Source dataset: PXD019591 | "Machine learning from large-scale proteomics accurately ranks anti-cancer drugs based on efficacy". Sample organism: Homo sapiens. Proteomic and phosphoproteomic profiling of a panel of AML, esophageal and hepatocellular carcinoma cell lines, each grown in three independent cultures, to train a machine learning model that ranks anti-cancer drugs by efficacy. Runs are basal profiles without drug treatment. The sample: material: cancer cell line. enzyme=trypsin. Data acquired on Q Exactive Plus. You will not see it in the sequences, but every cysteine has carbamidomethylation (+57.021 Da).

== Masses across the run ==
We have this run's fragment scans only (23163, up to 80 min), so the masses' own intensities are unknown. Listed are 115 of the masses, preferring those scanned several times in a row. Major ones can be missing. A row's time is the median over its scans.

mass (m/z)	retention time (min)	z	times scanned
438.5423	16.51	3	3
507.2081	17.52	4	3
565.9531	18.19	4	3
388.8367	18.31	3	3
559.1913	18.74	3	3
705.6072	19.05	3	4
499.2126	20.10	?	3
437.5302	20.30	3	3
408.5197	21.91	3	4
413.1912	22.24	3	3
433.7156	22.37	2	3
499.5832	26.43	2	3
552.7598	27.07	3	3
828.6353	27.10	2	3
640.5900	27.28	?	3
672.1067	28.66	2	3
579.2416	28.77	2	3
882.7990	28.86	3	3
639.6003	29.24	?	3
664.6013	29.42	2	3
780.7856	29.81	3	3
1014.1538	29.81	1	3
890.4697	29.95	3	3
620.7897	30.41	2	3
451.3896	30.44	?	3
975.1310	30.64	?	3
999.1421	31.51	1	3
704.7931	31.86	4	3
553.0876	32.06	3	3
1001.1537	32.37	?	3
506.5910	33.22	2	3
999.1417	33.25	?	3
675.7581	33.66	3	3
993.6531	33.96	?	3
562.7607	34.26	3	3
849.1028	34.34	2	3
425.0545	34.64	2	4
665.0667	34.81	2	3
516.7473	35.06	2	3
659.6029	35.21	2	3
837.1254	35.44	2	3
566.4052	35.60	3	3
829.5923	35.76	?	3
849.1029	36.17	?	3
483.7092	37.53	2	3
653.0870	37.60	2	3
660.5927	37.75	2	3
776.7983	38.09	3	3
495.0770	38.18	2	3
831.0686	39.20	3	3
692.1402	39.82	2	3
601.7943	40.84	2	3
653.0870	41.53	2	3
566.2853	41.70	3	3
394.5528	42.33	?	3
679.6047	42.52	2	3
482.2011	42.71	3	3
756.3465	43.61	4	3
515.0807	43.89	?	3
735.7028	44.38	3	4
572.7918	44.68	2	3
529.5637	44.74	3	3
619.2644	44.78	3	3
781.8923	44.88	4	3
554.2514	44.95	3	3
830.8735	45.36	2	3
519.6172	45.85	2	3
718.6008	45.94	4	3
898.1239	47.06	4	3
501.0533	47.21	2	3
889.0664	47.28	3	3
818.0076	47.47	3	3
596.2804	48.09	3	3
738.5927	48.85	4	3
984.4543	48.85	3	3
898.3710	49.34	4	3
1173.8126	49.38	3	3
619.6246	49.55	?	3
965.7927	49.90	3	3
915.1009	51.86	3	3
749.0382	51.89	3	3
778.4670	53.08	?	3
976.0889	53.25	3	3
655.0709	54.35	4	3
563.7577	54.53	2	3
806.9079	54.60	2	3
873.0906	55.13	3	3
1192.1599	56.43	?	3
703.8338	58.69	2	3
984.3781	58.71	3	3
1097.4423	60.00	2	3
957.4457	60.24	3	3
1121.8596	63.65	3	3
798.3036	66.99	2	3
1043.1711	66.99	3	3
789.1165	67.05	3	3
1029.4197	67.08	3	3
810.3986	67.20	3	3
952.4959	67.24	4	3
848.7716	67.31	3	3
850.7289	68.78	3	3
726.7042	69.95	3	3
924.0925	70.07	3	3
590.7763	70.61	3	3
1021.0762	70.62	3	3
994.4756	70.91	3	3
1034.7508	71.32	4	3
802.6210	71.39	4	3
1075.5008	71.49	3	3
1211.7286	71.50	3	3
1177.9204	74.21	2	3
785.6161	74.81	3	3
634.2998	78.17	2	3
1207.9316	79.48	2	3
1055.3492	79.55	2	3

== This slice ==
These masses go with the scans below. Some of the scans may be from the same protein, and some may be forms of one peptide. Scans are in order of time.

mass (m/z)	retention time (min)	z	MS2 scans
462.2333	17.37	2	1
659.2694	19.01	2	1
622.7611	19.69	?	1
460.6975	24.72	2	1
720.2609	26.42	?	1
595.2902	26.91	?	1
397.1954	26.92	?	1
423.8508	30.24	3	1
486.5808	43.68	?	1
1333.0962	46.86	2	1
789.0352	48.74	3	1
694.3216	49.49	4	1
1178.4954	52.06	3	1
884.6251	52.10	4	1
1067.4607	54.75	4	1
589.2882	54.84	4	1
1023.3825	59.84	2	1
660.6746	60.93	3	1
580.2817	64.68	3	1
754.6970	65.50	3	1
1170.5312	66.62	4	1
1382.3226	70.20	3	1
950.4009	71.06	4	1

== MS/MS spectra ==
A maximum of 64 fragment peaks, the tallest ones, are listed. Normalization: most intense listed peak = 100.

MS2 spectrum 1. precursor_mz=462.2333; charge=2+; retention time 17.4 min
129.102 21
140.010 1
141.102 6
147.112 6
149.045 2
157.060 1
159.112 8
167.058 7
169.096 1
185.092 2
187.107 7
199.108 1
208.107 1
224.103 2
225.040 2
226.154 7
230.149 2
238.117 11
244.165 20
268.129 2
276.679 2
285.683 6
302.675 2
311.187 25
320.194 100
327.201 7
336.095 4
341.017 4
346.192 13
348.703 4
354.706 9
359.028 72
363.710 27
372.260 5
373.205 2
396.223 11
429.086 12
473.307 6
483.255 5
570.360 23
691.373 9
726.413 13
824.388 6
Interpretation: VSS(+79.97)PTKPK (99%)
Annotated peaks: y1 (147.112), y2 (244.165), y3 (372.260), y4 (473.307), y5 (570.360), y5²⁺ (285.683), y7 (824.388), b2 (187.107), y1-H2O (129.102), y2-H2O (226.154), y5-H2O²⁺ (276.679), y6-H3PO4²⁺ (320.194), y7-H3PO4 (726.413), y7-H3PO4²⁺ (363.710), b2-H2O (169.096), b3-H2O (336.095), a2 (159.112), PT internal (199.108), TK internal (230.149), PTK internal (327.201)

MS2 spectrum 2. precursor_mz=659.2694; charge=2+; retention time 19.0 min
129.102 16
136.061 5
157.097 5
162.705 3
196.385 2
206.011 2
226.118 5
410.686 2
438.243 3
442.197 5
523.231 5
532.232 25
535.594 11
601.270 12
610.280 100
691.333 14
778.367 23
Interpretation: GVS(+79.97)SESSGDREK (75%); or GVSS(+79.97)ESSGDREK (15%)
Annotated peaks for the first candidate: y6 (691.333), y7 (778.367), b2 (157.097), y10-H3PO4²⁺ (532.232), b3-H3PO4 (226.118), b5-H3PO4 (442.197), a2 (129.102), p-H3PO4²⁺ (610.280)

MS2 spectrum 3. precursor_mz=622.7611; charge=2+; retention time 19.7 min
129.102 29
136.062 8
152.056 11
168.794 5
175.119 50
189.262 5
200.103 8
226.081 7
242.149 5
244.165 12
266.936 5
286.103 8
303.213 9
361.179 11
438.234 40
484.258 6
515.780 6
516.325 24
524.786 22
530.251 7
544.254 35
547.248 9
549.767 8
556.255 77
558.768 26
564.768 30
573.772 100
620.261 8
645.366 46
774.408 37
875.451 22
Interpretation: SS(+79.97)DTEENVKR (70%); or S(+79.97)SDTEENVKR (30%)
Annotated peaks for the first candidate: y1 (175.119), y2 (303.213), y4 (516.325), y5 (645.366), y6 (774.408), y7 (875.451), y7²⁺ (438.234), y9-H3PO4²⁺ (530.251), p-H3PO4²⁺ (573.772)

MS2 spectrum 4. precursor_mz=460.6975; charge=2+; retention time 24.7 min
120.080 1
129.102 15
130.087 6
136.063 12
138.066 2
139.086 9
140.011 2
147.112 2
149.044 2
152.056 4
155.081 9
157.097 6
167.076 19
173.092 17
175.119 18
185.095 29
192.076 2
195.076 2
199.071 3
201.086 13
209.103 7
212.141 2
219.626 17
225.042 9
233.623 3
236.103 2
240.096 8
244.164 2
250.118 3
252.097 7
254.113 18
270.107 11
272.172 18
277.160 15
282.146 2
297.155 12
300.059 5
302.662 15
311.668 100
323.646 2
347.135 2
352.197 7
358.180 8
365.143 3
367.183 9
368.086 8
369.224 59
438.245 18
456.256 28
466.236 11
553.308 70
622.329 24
Interpretation: AES(+79.97)PSPPR (99%)
Annotated peaks: y1 (175.119), y2 (272.172), y3 (369.224), y4 (456.256), y5 (553.308), y5²⁺ (277.160), b2 (201.086), b3 (368.086), y3-NH3 (352.197), y4-H2O (438.245), y4-H2O²⁺ (219.626), y6-H3PO4 (622.329), y6-H3PO4²⁺ (311.668), b3-H3PO4 (270.107), a2 (173.092), PSP internal (282.146)

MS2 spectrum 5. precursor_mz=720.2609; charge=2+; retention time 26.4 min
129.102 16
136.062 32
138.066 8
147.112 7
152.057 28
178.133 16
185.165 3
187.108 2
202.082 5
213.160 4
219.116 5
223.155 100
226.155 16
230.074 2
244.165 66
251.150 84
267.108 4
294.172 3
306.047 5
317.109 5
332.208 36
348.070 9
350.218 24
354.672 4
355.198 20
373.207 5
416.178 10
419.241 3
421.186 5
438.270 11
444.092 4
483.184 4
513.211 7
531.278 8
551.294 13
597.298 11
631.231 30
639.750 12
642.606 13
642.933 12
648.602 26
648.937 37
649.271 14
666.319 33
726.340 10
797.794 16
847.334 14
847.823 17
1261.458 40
Interpretation: KGEM(+15.99)ET(+79.97)ES(+79.97)QPK (50%)
Annotated peaks: y1 (147.112), y2 (244.165), y1-H2O (129.102), y2-H2O (226.155), y3-NH3 (355.198)

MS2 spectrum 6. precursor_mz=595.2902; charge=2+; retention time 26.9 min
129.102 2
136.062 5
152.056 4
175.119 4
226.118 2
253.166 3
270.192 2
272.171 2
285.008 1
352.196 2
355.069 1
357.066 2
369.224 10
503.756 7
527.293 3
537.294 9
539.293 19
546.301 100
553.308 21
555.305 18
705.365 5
Relative to scan 4, the neutral mass is about 269.19 Da heavier. Shared peaks include scan 4's y1, y2, y3 and y5.
Interpretation: LRAES(+79.97)PSPPR (99%)
Annotated peaks: y1 (175.119), y2 (272.171), y3 (369.224), y5 (553.308), b2 (270.192), y3-NH3 (352.196), b2-NH3 (253.166), b5-H3PO4 (539.293), p-H3PO4²⁺ (546.301)

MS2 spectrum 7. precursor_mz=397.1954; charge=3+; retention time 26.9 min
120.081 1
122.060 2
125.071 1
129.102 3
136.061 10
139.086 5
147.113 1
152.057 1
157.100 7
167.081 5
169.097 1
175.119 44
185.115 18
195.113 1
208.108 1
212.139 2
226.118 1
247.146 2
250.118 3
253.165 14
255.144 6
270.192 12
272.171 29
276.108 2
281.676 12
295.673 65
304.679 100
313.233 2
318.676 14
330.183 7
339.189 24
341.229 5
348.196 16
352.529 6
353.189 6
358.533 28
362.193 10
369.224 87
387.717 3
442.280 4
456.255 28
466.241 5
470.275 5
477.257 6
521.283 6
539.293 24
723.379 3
Same neutral mass as scan 6, at another charge and at about the same time. Shared peaks include scan 6's b2, y1, y2 and y3.
Interpretation: LRAES(+79.97)PSPPR (99%)
Annotated peaks: y1 (175.119), y2 (272.171), y3 (369.224), y3²⁺ (185.115), y4 (456.255), b2 (270.192), b3 (341.229), b4 (470.275), y2-NH3 (255.144), b2-NH3 (253.165), b5-H3PO4 (539.293), b6-H3PO4²⁺ (318.676), b7-H3PO4 (723.379), b7-H3PO4²⁺ (362.193), a3 (313.233), PP internal (195.113)

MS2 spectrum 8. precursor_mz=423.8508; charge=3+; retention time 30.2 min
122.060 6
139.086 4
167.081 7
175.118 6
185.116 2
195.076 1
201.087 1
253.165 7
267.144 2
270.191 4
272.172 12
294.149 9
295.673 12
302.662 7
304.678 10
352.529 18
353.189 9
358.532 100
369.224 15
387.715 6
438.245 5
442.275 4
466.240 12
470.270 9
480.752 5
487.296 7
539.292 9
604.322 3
Relative to scan 6, this peptide measures about 79.96 Da heavier. Recurring here: that scan's b2, y1, y2 and y3.
Interpretation: LRAES(+79.97)PS(+79.97)PPR (99%)
Annotated peaks: y1 (175.118), y2 (272.172), y3 (369.224), y3²⁺ (185.116), b2 (270.191), b4 (470.270), y4-H3PO4 (438.245), b2-NH3 (253.165), b5-H3PO4 (539.292), a4 (442.275)

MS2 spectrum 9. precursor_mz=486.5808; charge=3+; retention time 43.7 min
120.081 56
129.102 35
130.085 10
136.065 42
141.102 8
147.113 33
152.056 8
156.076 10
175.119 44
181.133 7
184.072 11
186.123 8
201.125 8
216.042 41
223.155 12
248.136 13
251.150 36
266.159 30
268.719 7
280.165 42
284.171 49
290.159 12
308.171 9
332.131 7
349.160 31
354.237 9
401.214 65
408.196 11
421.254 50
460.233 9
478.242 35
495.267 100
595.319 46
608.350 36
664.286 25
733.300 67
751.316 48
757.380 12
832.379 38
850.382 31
Interpretation: HLGIY(+79.97)SVLPNHK (99%)
Annotated peaks: y1 (147.113), y2 (284.171), y4 (495.267), y4²⁺ (248.136), y5 (608.350), b2 (251.150), b3 (308.171), b4 (421.254), b5 (664.286), b6 (751.316), b7 (850.382), y1-H2O (129.102), y1-NH3 (130.085), y2-H2O (266.159), y4-NH3 (478.242), b3-H2O (290.159), b6-H2O (733.300), b7-H2O (832.379), a2 (223.155), PNH internal (349.160), Imm-Y(ph) (216.042)

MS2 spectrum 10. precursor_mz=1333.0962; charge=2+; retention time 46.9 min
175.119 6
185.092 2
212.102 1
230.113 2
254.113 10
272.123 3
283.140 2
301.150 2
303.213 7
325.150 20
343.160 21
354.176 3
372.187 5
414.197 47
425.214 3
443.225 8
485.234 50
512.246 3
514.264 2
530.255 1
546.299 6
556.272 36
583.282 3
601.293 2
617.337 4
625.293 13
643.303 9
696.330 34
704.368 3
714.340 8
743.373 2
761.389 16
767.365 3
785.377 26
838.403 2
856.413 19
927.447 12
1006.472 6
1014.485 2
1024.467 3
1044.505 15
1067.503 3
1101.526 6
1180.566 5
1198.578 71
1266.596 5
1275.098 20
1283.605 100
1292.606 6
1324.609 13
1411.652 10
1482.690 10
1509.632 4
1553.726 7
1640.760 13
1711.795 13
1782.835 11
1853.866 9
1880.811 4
Interpretation: (+42.01)-AASAAAASAAAASAASGS(+79.97)PGPGEGSAGGEKR (98%)
Annotated peaks: y1 (175.119), y2 (303.213), y5 (546.299), y6 (617.337), y7 (704.368), y8 (761.389), y11 (1044.505), y12 (1101.526), y13 (1198.578), y16 (1509.632), y21 (1880.811), b2 (185.092), b3 (272.123), b4 (343.160), b5 (414.197), b6 (485.234), b7 (556.272), b8 (643.303), b9 (714.340), b10 (785.377), b11 (856.413), b12 (927.447), b13 (1014.485), y8-H2O (743.373), y13-H2O (1180.566), y15-H3PO4 (1324.609), y16-H3PO4 (1411.652), y17-H3PO4 (1482.690), y18-H3PO4 (1553.726), y19-H3PO4 (1640.760), y20-H3PO4 (1711.795), y21-H3PO4 (1782.835), y22-H3PO4 (1853.866), y24-H3PO4²⁺ (1006.472), b3-H2O (254.113), b4-H2O (325.150), b8-H2O (625.293), b9-H2O (696.330), b10-H2O (767.365), b11-H2O (838.403), b14-H2O (1067.503), GPG internal (212.102), ASA internal (230.113), ASAA internal (301.150), GGEK internal (372.187)

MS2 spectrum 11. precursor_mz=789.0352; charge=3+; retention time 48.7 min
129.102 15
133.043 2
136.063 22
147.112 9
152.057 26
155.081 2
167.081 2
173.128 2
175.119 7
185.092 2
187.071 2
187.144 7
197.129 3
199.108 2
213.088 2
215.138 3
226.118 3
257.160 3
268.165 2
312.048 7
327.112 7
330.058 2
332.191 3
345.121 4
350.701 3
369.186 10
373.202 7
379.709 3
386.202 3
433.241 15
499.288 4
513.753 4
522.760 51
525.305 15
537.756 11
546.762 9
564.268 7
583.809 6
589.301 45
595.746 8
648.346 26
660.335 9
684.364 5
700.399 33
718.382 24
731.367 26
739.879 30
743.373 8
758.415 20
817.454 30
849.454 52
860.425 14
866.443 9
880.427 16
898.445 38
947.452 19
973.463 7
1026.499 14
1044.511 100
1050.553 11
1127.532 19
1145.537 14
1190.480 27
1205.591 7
Interpretation: VSMVHGSSLET(+79.97)LPSCPAVTGQK (45%); or VSMVHGS(+79.97)SLETLPSCPAVTGQK (15%); or VSMVHGSS(+79.97)LETLPSCPAVTGQK (15%); or VS(+79.97)MVHGSSLETLPSCPAVTGQK (10%)
Annotated peaks for the first candidate: y1 (147.112), y3 (332.191), y4 (433.241), y7 (700.399), y7²⁺ (350.701), y8 (860.425), y9 (947.452), y10 (1044.511), y10²⁺ (522.760), b9 (898.445), y1-H2O (129.102), y2-H2O (257.160), y10-H2O (1026.499), y10-H2O²⁺ (513.753), b9-H2O (880.427), b11-H2O (1190.480), b11-H2O²⁺ (595.746), PAV internal (268.165), PSC-H2O internal (327.112), PSC internal (345.121), VTGQ internal (386.202), Imm-C(cam) (133.043)

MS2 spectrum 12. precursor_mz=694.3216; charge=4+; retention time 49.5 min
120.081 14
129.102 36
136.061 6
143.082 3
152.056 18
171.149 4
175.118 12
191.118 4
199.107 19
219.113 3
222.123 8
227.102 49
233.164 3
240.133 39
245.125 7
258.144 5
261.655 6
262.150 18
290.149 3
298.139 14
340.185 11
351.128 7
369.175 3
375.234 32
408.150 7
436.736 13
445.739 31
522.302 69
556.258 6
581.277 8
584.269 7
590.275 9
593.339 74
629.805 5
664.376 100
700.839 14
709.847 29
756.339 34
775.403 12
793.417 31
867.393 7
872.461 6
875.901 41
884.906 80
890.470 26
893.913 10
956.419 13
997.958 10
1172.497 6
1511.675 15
Interpretation: EKPELSEPSHLNGPSS(+79.97)DPEAAFLSR (80%); or EKPELSEPSHLNGPS(+79.97)SDPEAAFLSR (15%)
Annotated peaks for the first candidate: y1 (175.118), y2 (262.150), y3 (375.234), y4 (522.302), y4²⁺ (261.655), y5 (593.339), y6 (664.376), y7 (793.417), y8 (890.470), y8²⁺ (445.739), y10 (1172.497), b2 (258.144), b13²⁺ (709.847), b24³⁺ (867.393), y2-NH3 (245.125), y7-H2O (775.403), y8-H2O (872.461), y8-H2O²⁺ (436.736), y11-H3PO4²⁺ (581.277), y12-H3PO4²⁺ (629.805), b2-H2O (240.133), b13-H2O²⁺ (700.839), b17-H3PO4²⁺ (893.913), AA internal (143.082), AF-CO internal (191.118), PE-CO internal (199.107), AF internal (219.113), PE internal (227.102), AAF internal (290.149), PEA internal (298.139), PEL internal (340.185), PEAA internal (369.175), PELSE internal (556.258), Imm-F (120.081)

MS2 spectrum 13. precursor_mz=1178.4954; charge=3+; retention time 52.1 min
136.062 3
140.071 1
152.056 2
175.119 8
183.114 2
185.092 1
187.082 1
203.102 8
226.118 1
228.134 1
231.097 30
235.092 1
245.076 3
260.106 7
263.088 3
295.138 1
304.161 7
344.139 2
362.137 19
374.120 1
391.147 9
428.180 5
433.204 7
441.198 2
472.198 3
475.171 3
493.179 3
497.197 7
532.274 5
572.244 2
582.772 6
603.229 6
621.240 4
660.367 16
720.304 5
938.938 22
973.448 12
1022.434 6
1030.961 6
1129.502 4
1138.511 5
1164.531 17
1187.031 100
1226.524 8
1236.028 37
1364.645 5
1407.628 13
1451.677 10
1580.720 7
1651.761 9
Interpretation: TEMMQVDEVPSQDS(+79.97)PGAAESSISGGMGDKVEER (99%)
Annotated peaks: y1 (175.119), y2 (304.161), y3 (433.204), y4 (532.274), y5 (660.367), y11 (1164.531), y11²⁺ (582.772), y13 (1364.645), y14 (1451.677), y15 (1580.720), y16 (1651.761), y19²⁺ (938.938), y20²⁺ (1022.434), y24²⁺ (1236.028), b2 (231.097), b3 (362.137), b4 (493.179), b5 (621.240), b6 (720.304), y20-H3PO4²⁺ (973.448), y21-H3PO4²⁺ (1030.961), y23-H3PO4²⁺ (1138.511), y24-H3PO4²⁺ (1187.031), b4-H2O (475.171), b5-H2O (603.229), a2 (203.102), PS internal (185.092), PGA internal (226.118), QV internal (228.134), MM-CO internal (235.092), DE internal (245.076), MQ internal (260.106), MM internal (263.088), MMQ internal (391.147), PSQD internal (428.180), DEVP internal (441.198)

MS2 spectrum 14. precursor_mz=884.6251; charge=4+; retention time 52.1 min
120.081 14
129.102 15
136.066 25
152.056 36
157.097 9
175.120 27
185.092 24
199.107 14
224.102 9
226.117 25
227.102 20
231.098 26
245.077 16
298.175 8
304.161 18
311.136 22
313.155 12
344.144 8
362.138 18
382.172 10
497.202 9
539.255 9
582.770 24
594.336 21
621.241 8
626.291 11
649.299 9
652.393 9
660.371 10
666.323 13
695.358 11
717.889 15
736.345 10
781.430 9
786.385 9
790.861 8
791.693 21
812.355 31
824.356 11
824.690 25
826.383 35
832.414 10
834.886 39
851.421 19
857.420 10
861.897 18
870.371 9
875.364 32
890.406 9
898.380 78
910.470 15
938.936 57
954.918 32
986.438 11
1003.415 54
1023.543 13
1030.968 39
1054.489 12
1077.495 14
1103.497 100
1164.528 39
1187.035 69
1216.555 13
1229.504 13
Interpretation: TEMMQVDEVPSQDS(+79.97)PGAAESSISGGMGDKVEER isolated at M+2 (95%)
Annotated peaks: y1 (175.120), y2 (304.161), y5 (660.371), y7 (832.414), y10 (1077.495), y10²⁺ (539.255), y11 (1164.528), y11²⁺ (582.770), y15²⁺ (790.861), y16²⁺ (826.383), y17²⁺ (861.897), y18²⁺ (890.406), y19²⁺ (938.936), y19³⁺ (626.291), y24³⁺ (824.356), b2 (231.098), b3 (362.138), b5 (621.241), y21-H3PO4²⁺ (1030.968), y24-H3PO4²⁺ (1187.035), b11-H2O (1229.504), PGA internal (226.117), VDE internal (344.144), y24³⁺ 13C (824.690)

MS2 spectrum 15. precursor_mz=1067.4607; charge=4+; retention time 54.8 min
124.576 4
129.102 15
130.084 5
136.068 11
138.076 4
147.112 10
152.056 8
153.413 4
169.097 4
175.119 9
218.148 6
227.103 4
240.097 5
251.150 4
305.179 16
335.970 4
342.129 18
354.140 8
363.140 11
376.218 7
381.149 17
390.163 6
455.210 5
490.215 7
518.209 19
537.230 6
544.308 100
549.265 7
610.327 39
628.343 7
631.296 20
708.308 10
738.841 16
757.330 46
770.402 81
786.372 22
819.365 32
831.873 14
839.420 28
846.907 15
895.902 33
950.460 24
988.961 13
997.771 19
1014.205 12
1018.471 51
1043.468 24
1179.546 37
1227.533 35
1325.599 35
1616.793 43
Interpretation: DQHHLGS(+79.97)PSRLS(+79.97)VGEQPDVTHDPYEFLQS(+79.97)PEPAASAK (65%); or DQHHLGS(+79.97)PS(+79.97)RLSVGEQPDVTHDPYEFLQS(+79.97)PEPAASAK (20%)
Annotated peaks for the first candidate: y1 (147.112), y2 (218.148), y3 (305.179), y4 (376.218), y6 (544.308), y8 (770.402), y12 (1325.599), b3 (381.149), b4 (518.209), b5 (631.296), y1-H2O (129.102), y1-NH3 (130.084), y9-H3PO4 (839.420), y15-H3PO4 (1616.793), b3-H2O (363.140), b7-H3PO4 (757.330), b10-H3PO4²⁺ (549.265), b13-H3PO4²⁺ (738.841), b15-H3PO4²⁺ (831.873), b16-H3PO4²⁺ (895.902), a4 (490.215), PA internal (169.097), PE internal (227.103), HL internal (251.150), THD internal (354.140), PYE internal (390.163), PYEF internal (537.230)

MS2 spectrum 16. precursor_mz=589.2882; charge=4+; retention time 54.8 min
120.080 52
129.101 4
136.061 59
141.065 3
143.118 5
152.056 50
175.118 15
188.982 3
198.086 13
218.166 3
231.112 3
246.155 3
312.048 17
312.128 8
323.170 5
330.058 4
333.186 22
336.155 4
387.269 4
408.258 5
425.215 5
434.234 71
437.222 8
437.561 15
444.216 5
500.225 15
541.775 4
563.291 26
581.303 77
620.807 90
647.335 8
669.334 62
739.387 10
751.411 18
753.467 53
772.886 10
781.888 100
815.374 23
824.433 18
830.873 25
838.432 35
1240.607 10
Interpretation: RPMDSLDSRLS(+79.97)PPAGLFTSAR (50%); or RPMDSLDS(+79.97)RLSPPAGLFTSAR (40%); or RPMDS(+79.97)LDSRLSPPAGLFTSAR (5%)
Annotated peaks for the first candidate: y1 (175.118), y2 (246.155), y3 (333.186), y4 (434.234), y5 (581.303), y7 (751.411), b4 (500.225), b7 (815.374), b15²⁺ (830.873), y5-H2O (563.291), b11-H3PO4 (1240.607), b11-H3PO4²⁺ (620.807), b12-H3PO4²⁺ (669.334), b15-H3PO4²⁺ (781.888), b16-H3PO4²⁺ (838.432), PPAG internal (323.170), FTS internal (336.155), Imm-F (120.080)

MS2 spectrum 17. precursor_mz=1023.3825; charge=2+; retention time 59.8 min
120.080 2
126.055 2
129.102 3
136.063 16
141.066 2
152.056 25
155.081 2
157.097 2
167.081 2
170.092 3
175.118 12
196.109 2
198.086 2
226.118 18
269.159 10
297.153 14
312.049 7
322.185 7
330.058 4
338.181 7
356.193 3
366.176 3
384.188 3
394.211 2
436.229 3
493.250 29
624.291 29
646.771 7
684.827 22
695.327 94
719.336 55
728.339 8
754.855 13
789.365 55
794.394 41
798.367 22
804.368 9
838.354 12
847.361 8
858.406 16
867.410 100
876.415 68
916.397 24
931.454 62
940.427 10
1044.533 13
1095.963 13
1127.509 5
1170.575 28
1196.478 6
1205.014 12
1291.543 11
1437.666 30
Interpretation: VGS(+79.97)ASS(+79.97)EGS(+79.97)IHVAMGNFR (70%); or VGSAS(+79.97)S(+79.97)EGS(+79.97)IHVAMGNFR (25%)
Annotated peaks for the first candidate: y1 (175.118), y2 (322.185), y3 (436.229), y4 (493.250), y5 (624.291), y6 (695.327), y7 (794.394), y8 (931.454), y9 (1044.533), b2 (157.097), y11-H3PO4 (1170.575), b3-H3PO4 (226.118), b4-H3PO4 (297.153), b5-H3PO4 (384.188), a2 (129.102), Imm-F (120.080)

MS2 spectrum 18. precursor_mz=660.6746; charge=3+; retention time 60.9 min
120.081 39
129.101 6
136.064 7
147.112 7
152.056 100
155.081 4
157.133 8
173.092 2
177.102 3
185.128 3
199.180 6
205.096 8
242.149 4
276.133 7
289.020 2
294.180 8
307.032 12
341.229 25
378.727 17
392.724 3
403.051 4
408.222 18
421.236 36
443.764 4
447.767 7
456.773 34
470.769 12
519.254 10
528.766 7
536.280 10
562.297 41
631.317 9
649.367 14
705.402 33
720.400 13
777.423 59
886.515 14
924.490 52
Interpretation: ALRPPTS(+79.97)PGVFGALQNFK (85%); or ALRPPT(+79.97)SPGVFGALQNFK (15%)
Annotated peaks for the first candidate: y1 (147.112), y2 (294.180), y3 (408.222), y4 (536.280), y5 (649.367), y6 (720.400), y7 (777.423), y8 (924.490), b2 (185.128), b3 (341.229), b10²⁺ (528.766), y1-H2O (129.101), y4-NH3 (519.254), b7-H3PO4 (705.402), a2 (157.133), PG internal (155.081), FG-CO internal (177.102), FG internal (205.096), LQ internal (242.149), FGA internal (276.133), Imm-F (120.081)

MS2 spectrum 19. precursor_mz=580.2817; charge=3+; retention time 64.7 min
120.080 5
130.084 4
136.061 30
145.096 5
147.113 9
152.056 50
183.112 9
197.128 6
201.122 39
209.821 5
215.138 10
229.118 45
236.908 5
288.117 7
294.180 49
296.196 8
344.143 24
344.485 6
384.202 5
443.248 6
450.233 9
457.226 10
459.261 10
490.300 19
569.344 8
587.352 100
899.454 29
Interpretation: LDLDLTADS(+79.97)QPPVFK (95%)
Annotated peaks: y1 (147.113), y2 (294.180), y3²⁺ (197.128), y4 (490.300), y5 (587.352), b2 (229.118), b4 (457.226), y1-NH3 (130.084), y8-H3PO4 (899.454), y8-H3PO4²⁺ (450.233), a2 (201.122), LT internal (215.138), TAD internal (288.117), DLD internal (344.143), LDLT internal (443.248), Imm-F (120.080)

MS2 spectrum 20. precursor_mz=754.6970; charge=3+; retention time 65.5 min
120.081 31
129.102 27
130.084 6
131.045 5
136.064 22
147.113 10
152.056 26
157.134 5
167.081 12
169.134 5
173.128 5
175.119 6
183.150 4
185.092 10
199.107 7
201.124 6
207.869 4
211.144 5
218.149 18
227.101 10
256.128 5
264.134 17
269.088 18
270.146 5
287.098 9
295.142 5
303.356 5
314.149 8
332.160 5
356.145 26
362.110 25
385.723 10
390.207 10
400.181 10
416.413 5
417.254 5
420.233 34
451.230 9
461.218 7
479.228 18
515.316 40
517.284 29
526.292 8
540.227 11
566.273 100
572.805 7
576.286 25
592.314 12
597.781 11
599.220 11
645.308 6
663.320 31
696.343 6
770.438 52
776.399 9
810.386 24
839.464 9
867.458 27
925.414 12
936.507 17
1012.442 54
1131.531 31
Interpretation: IPSFFPSPEEPPS(+79.97)PSAPSIAK (99%)
Annotated peaks: y1 (147.113), y2 (218.149), y5 (515.316), y8 (770.438), y8²⁺ (385.723), y11²⁺ (566.273), b2 (211.144), b5 (592.314), b7 (776.399), b10 (1131.531), y1-H2O (129.102), y1-NH3 (130.084), y2-NH3 (201.124), y9-H3PO4 (839.464), y9-H3PO4²⁺ (420.233), y10-H3PO4 (936.507), y11-H3PO4²⁺ (517.284), a2 (183.150), PS-H2O internal (167.081), PS internal (185.092), PE-CO internal (199.107), PE internal (227.101), PSA internal (256.128), FF internal (295.142), PSF-H2O internal (314.149), PSF internal (332.160), PEE internal (356.145), PPS(+79.97) internal (362.110), PSFF internal (479.228), PSPEE internal (540.227), Imm-F (120.081)

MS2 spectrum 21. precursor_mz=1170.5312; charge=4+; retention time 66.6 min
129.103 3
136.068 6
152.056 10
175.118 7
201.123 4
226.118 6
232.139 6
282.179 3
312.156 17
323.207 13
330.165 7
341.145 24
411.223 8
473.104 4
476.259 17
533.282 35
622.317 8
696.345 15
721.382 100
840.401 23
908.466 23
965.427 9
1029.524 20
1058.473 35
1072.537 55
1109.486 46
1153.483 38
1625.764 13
Interpretation: unassigned

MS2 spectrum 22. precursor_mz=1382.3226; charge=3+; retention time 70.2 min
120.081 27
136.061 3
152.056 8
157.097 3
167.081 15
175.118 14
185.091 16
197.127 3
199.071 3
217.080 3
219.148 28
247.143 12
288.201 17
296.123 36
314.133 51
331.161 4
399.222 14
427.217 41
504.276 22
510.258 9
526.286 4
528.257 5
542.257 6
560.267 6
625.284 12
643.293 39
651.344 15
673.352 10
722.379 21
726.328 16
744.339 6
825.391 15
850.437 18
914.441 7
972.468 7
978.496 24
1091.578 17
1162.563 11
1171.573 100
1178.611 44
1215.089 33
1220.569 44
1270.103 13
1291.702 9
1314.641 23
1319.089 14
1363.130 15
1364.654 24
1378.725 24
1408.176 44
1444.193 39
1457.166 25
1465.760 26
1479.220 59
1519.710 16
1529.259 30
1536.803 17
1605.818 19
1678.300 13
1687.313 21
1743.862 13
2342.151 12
Interpretation: VFPSEITDTVAASTAQSPGMNLSHS(+79.97)ASSLSLQQAFSELR (85%); or VFPSEITDTVAASTAQSPGMNLS(+79.97)HSASSLSLQQAFSELR (15%)
Annotated peaks for the first candidate: y1 (175.118), y2 (288.201), y4 (504.276), y5 (651.344), y6 (722.379), y7 (850.437), y8 (978.496), y9 (1091.578), y10 (1178.611), y11 (1291.702), y12 (1378.725), y13 (1465.760), y14 (1536.803), y22²⁺ (1220.569), b2 (247.143), b5 (560.267), b6 (673.352), y15-H3PO4 (1605.818), y22-H3PO4 (2342.151), y22-H3PO4²⁺ (1171.573), y23-H3PO4²⁺ (1215.089), y25-H3PO4²⁺ (1314.641), y28-H3PO4²⁺ (1444.193), y29-H2O²⁺ (1519.710), y30-H3PO4²⁺ (1529.259), b5-H2O (542.257), b9-H2O (972.468), a2 (219.148), PS-CO internal (157.097), PS-H2O internal (167.081), PS internal (185.091), SE-H2O internal (199.071), SE internal (217.080), PSE-H2O internal (296.123), PSE internal (314.133), AAST internal (331.161), PSEI internal (427.217), PSEITD internal (643.293), Imm-F (120.081)

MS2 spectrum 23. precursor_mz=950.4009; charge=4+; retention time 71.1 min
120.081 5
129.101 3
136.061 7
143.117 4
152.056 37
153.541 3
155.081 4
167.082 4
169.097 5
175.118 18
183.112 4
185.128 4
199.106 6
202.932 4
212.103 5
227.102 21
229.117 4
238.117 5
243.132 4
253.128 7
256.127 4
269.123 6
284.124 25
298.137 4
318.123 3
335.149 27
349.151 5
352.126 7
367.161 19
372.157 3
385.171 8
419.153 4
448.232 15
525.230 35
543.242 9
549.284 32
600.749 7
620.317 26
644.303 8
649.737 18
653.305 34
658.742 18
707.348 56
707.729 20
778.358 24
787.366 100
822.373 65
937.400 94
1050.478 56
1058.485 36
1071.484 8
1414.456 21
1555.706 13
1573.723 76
Interpretation: LAS(+79.97)PS(+79.97)GSTSS(+79.97)GLEVVAPEGTSAPGGGPGTLDDSATICR (15%); or LAS(+79.97)PSGS(+79.97)TSS(+79.97)GLEVVAPEGTSAPGGGPGTLDDSATICR (15%); or LAS(+79.97)PS(+79.97)GSTS(+79.97)SGLEVVAPEGTSAPGGGPGTLDDSATICR (15%); or LAS(+79.97)PSGS(+79.97)TS(+79.97)SGLEVVAPEGTSAPGGGPGTLDDSATICR (15%)
Annotated peaks for the first candidate: y1 (175.118), y2 (335.149), y3 (448.232), y4 (549.284), y5 (620.317), y6 (707.348), y7 (822.373), y8 (937.400), y9 (1050.478), y12²⁺ (653.305), y16 (1573.723), y16²⁺ (787.366), y22²⁺ (1058.485), b2 (185.128), b3 (352.126), b13 (1414.456), y2-NH3 (318.123), y12-H2O²⁺ (644.303), y16-H2O (1555.706), y16-H2O²⁺ (778.358), PG internal (155.081), AP internal (169.097), PE-CO internal (199.106), PGG internal (212.103), PE internal (227.102), EV internal (229.117), SAP-H2O internal (238.117), LE internal (243.132), SAP internal (256.127), PGGG internal (269.123), PEG internal (284.124), APE internal (298.137), PEGT internal (385.171), PEGTSA internal (543.242)

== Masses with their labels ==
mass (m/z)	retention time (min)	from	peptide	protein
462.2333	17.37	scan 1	VSS(+79.97)PTKPK	GTF3C2
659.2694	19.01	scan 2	GVS(+79.97)SESSGDREK (site uncertain)	SF3B2
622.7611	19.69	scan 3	SS(+79.97)DTEENVKR (site uncertain)	MYC
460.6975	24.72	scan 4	AES(+79.97)PSPPR	MNX1
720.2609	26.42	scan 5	KGEM(+15.99)ET(+79.97)ES(+79.97)QPK (uncertain)	PABIR2, if the peptide is right
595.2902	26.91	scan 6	LRAES(+79.97)PSPPR	MNX1
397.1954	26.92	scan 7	LRAES(+79.97)PSPPR	MNX1
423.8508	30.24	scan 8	LRAES(+79.97)PS(+79.97)PPR	MNX1
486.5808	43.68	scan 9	HLGIY(+79.97)SVLPNHK	ZBTB16
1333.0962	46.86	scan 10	(+42.01)-AASAAAASAAAASAASGS(+79.97)PGPGEGSAGGEKR	TRIM28
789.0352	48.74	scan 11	VSMVHGSSLET(+79.97)LPSCPAVTGQK (site uncertain)	AKAP11
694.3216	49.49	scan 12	EKPELSEPSHLNGPSS(+79.97)DPEAAFLSR (site uncertain)	WNK1
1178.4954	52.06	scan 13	TEMMQVDEVPSQDS(+79.97)PGAAESSISGGMGDKVEER	ZBTB16
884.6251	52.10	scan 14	TEMMQVDEVPSQDS(+79.97)PGAAESSISGGMGDKVEER isolated at M+2	ZBTB16
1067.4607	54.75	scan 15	DQHHLGS(+79.97)PSRLS(+79.97)VGEQPDVTHDPYEFLQS(+79.97)PEPAASAK (site uncertain)	BRD9
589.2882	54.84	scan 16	RPMDSLDSRLS(+79.97)PPAGLFTSAR (site uncertain)	STAT5A
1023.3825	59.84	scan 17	VGS(+79.97)ASS(+79.97)EGS(+79.97)IHVAMGNFR (site uncertain)	RASAL3
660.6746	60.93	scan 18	ALRPPTS(+79.97)PGVFGALQNFK (site uncertain)	PHF2
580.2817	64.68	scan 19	LDLDLTADS(+79.97)QPPVFK	TRIM28
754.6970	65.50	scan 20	IPSFFPSPEEPPS(+79.97)PSAPSIAK	AKAP13
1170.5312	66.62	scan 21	unknown	-
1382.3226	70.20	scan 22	VFPSEITDTVAASTAQSPGMNLSHS(+79.97)ASSLSLQQAFSELR (site uncertain)	WNK1
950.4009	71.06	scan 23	LAS(+79.97)PS(+79.97)GSTSS(+79.97)GLEVVAPEGTSAPGGGPGTLDDSATICR (only a guess)	TRIM28, if the peptide is right

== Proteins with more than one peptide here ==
- Scans 4, 6, 7 and 8: 2 peptides of Motor neuron and pancreas homeobox protein 1 (MNX1, P50219). These scans cover residues 73-82 of its 401 residues.
- Scans 9, 13 and 14: 2 peptides of Zinc finger and BTB domain-containing protein 16 (ZBTB16, Q05516). These scans cover residues 243-275 and 330-341 of its 673 residues.
- Scans 10 and 19: 2 peptides of Transcription intermediary factor 1-beta (TRIM28, Q13263). These scans cover residues 2-32 and 493-507 of its 835 residues. Scan 23 may belong here too.
- Scans 12 and 22: 2 peptides of Serine/threonine-protein kinase WNK1 (WNK1, Q9H4A3). These scans cover residues 1273-1311 and 1997-2021 of its 2382 residues.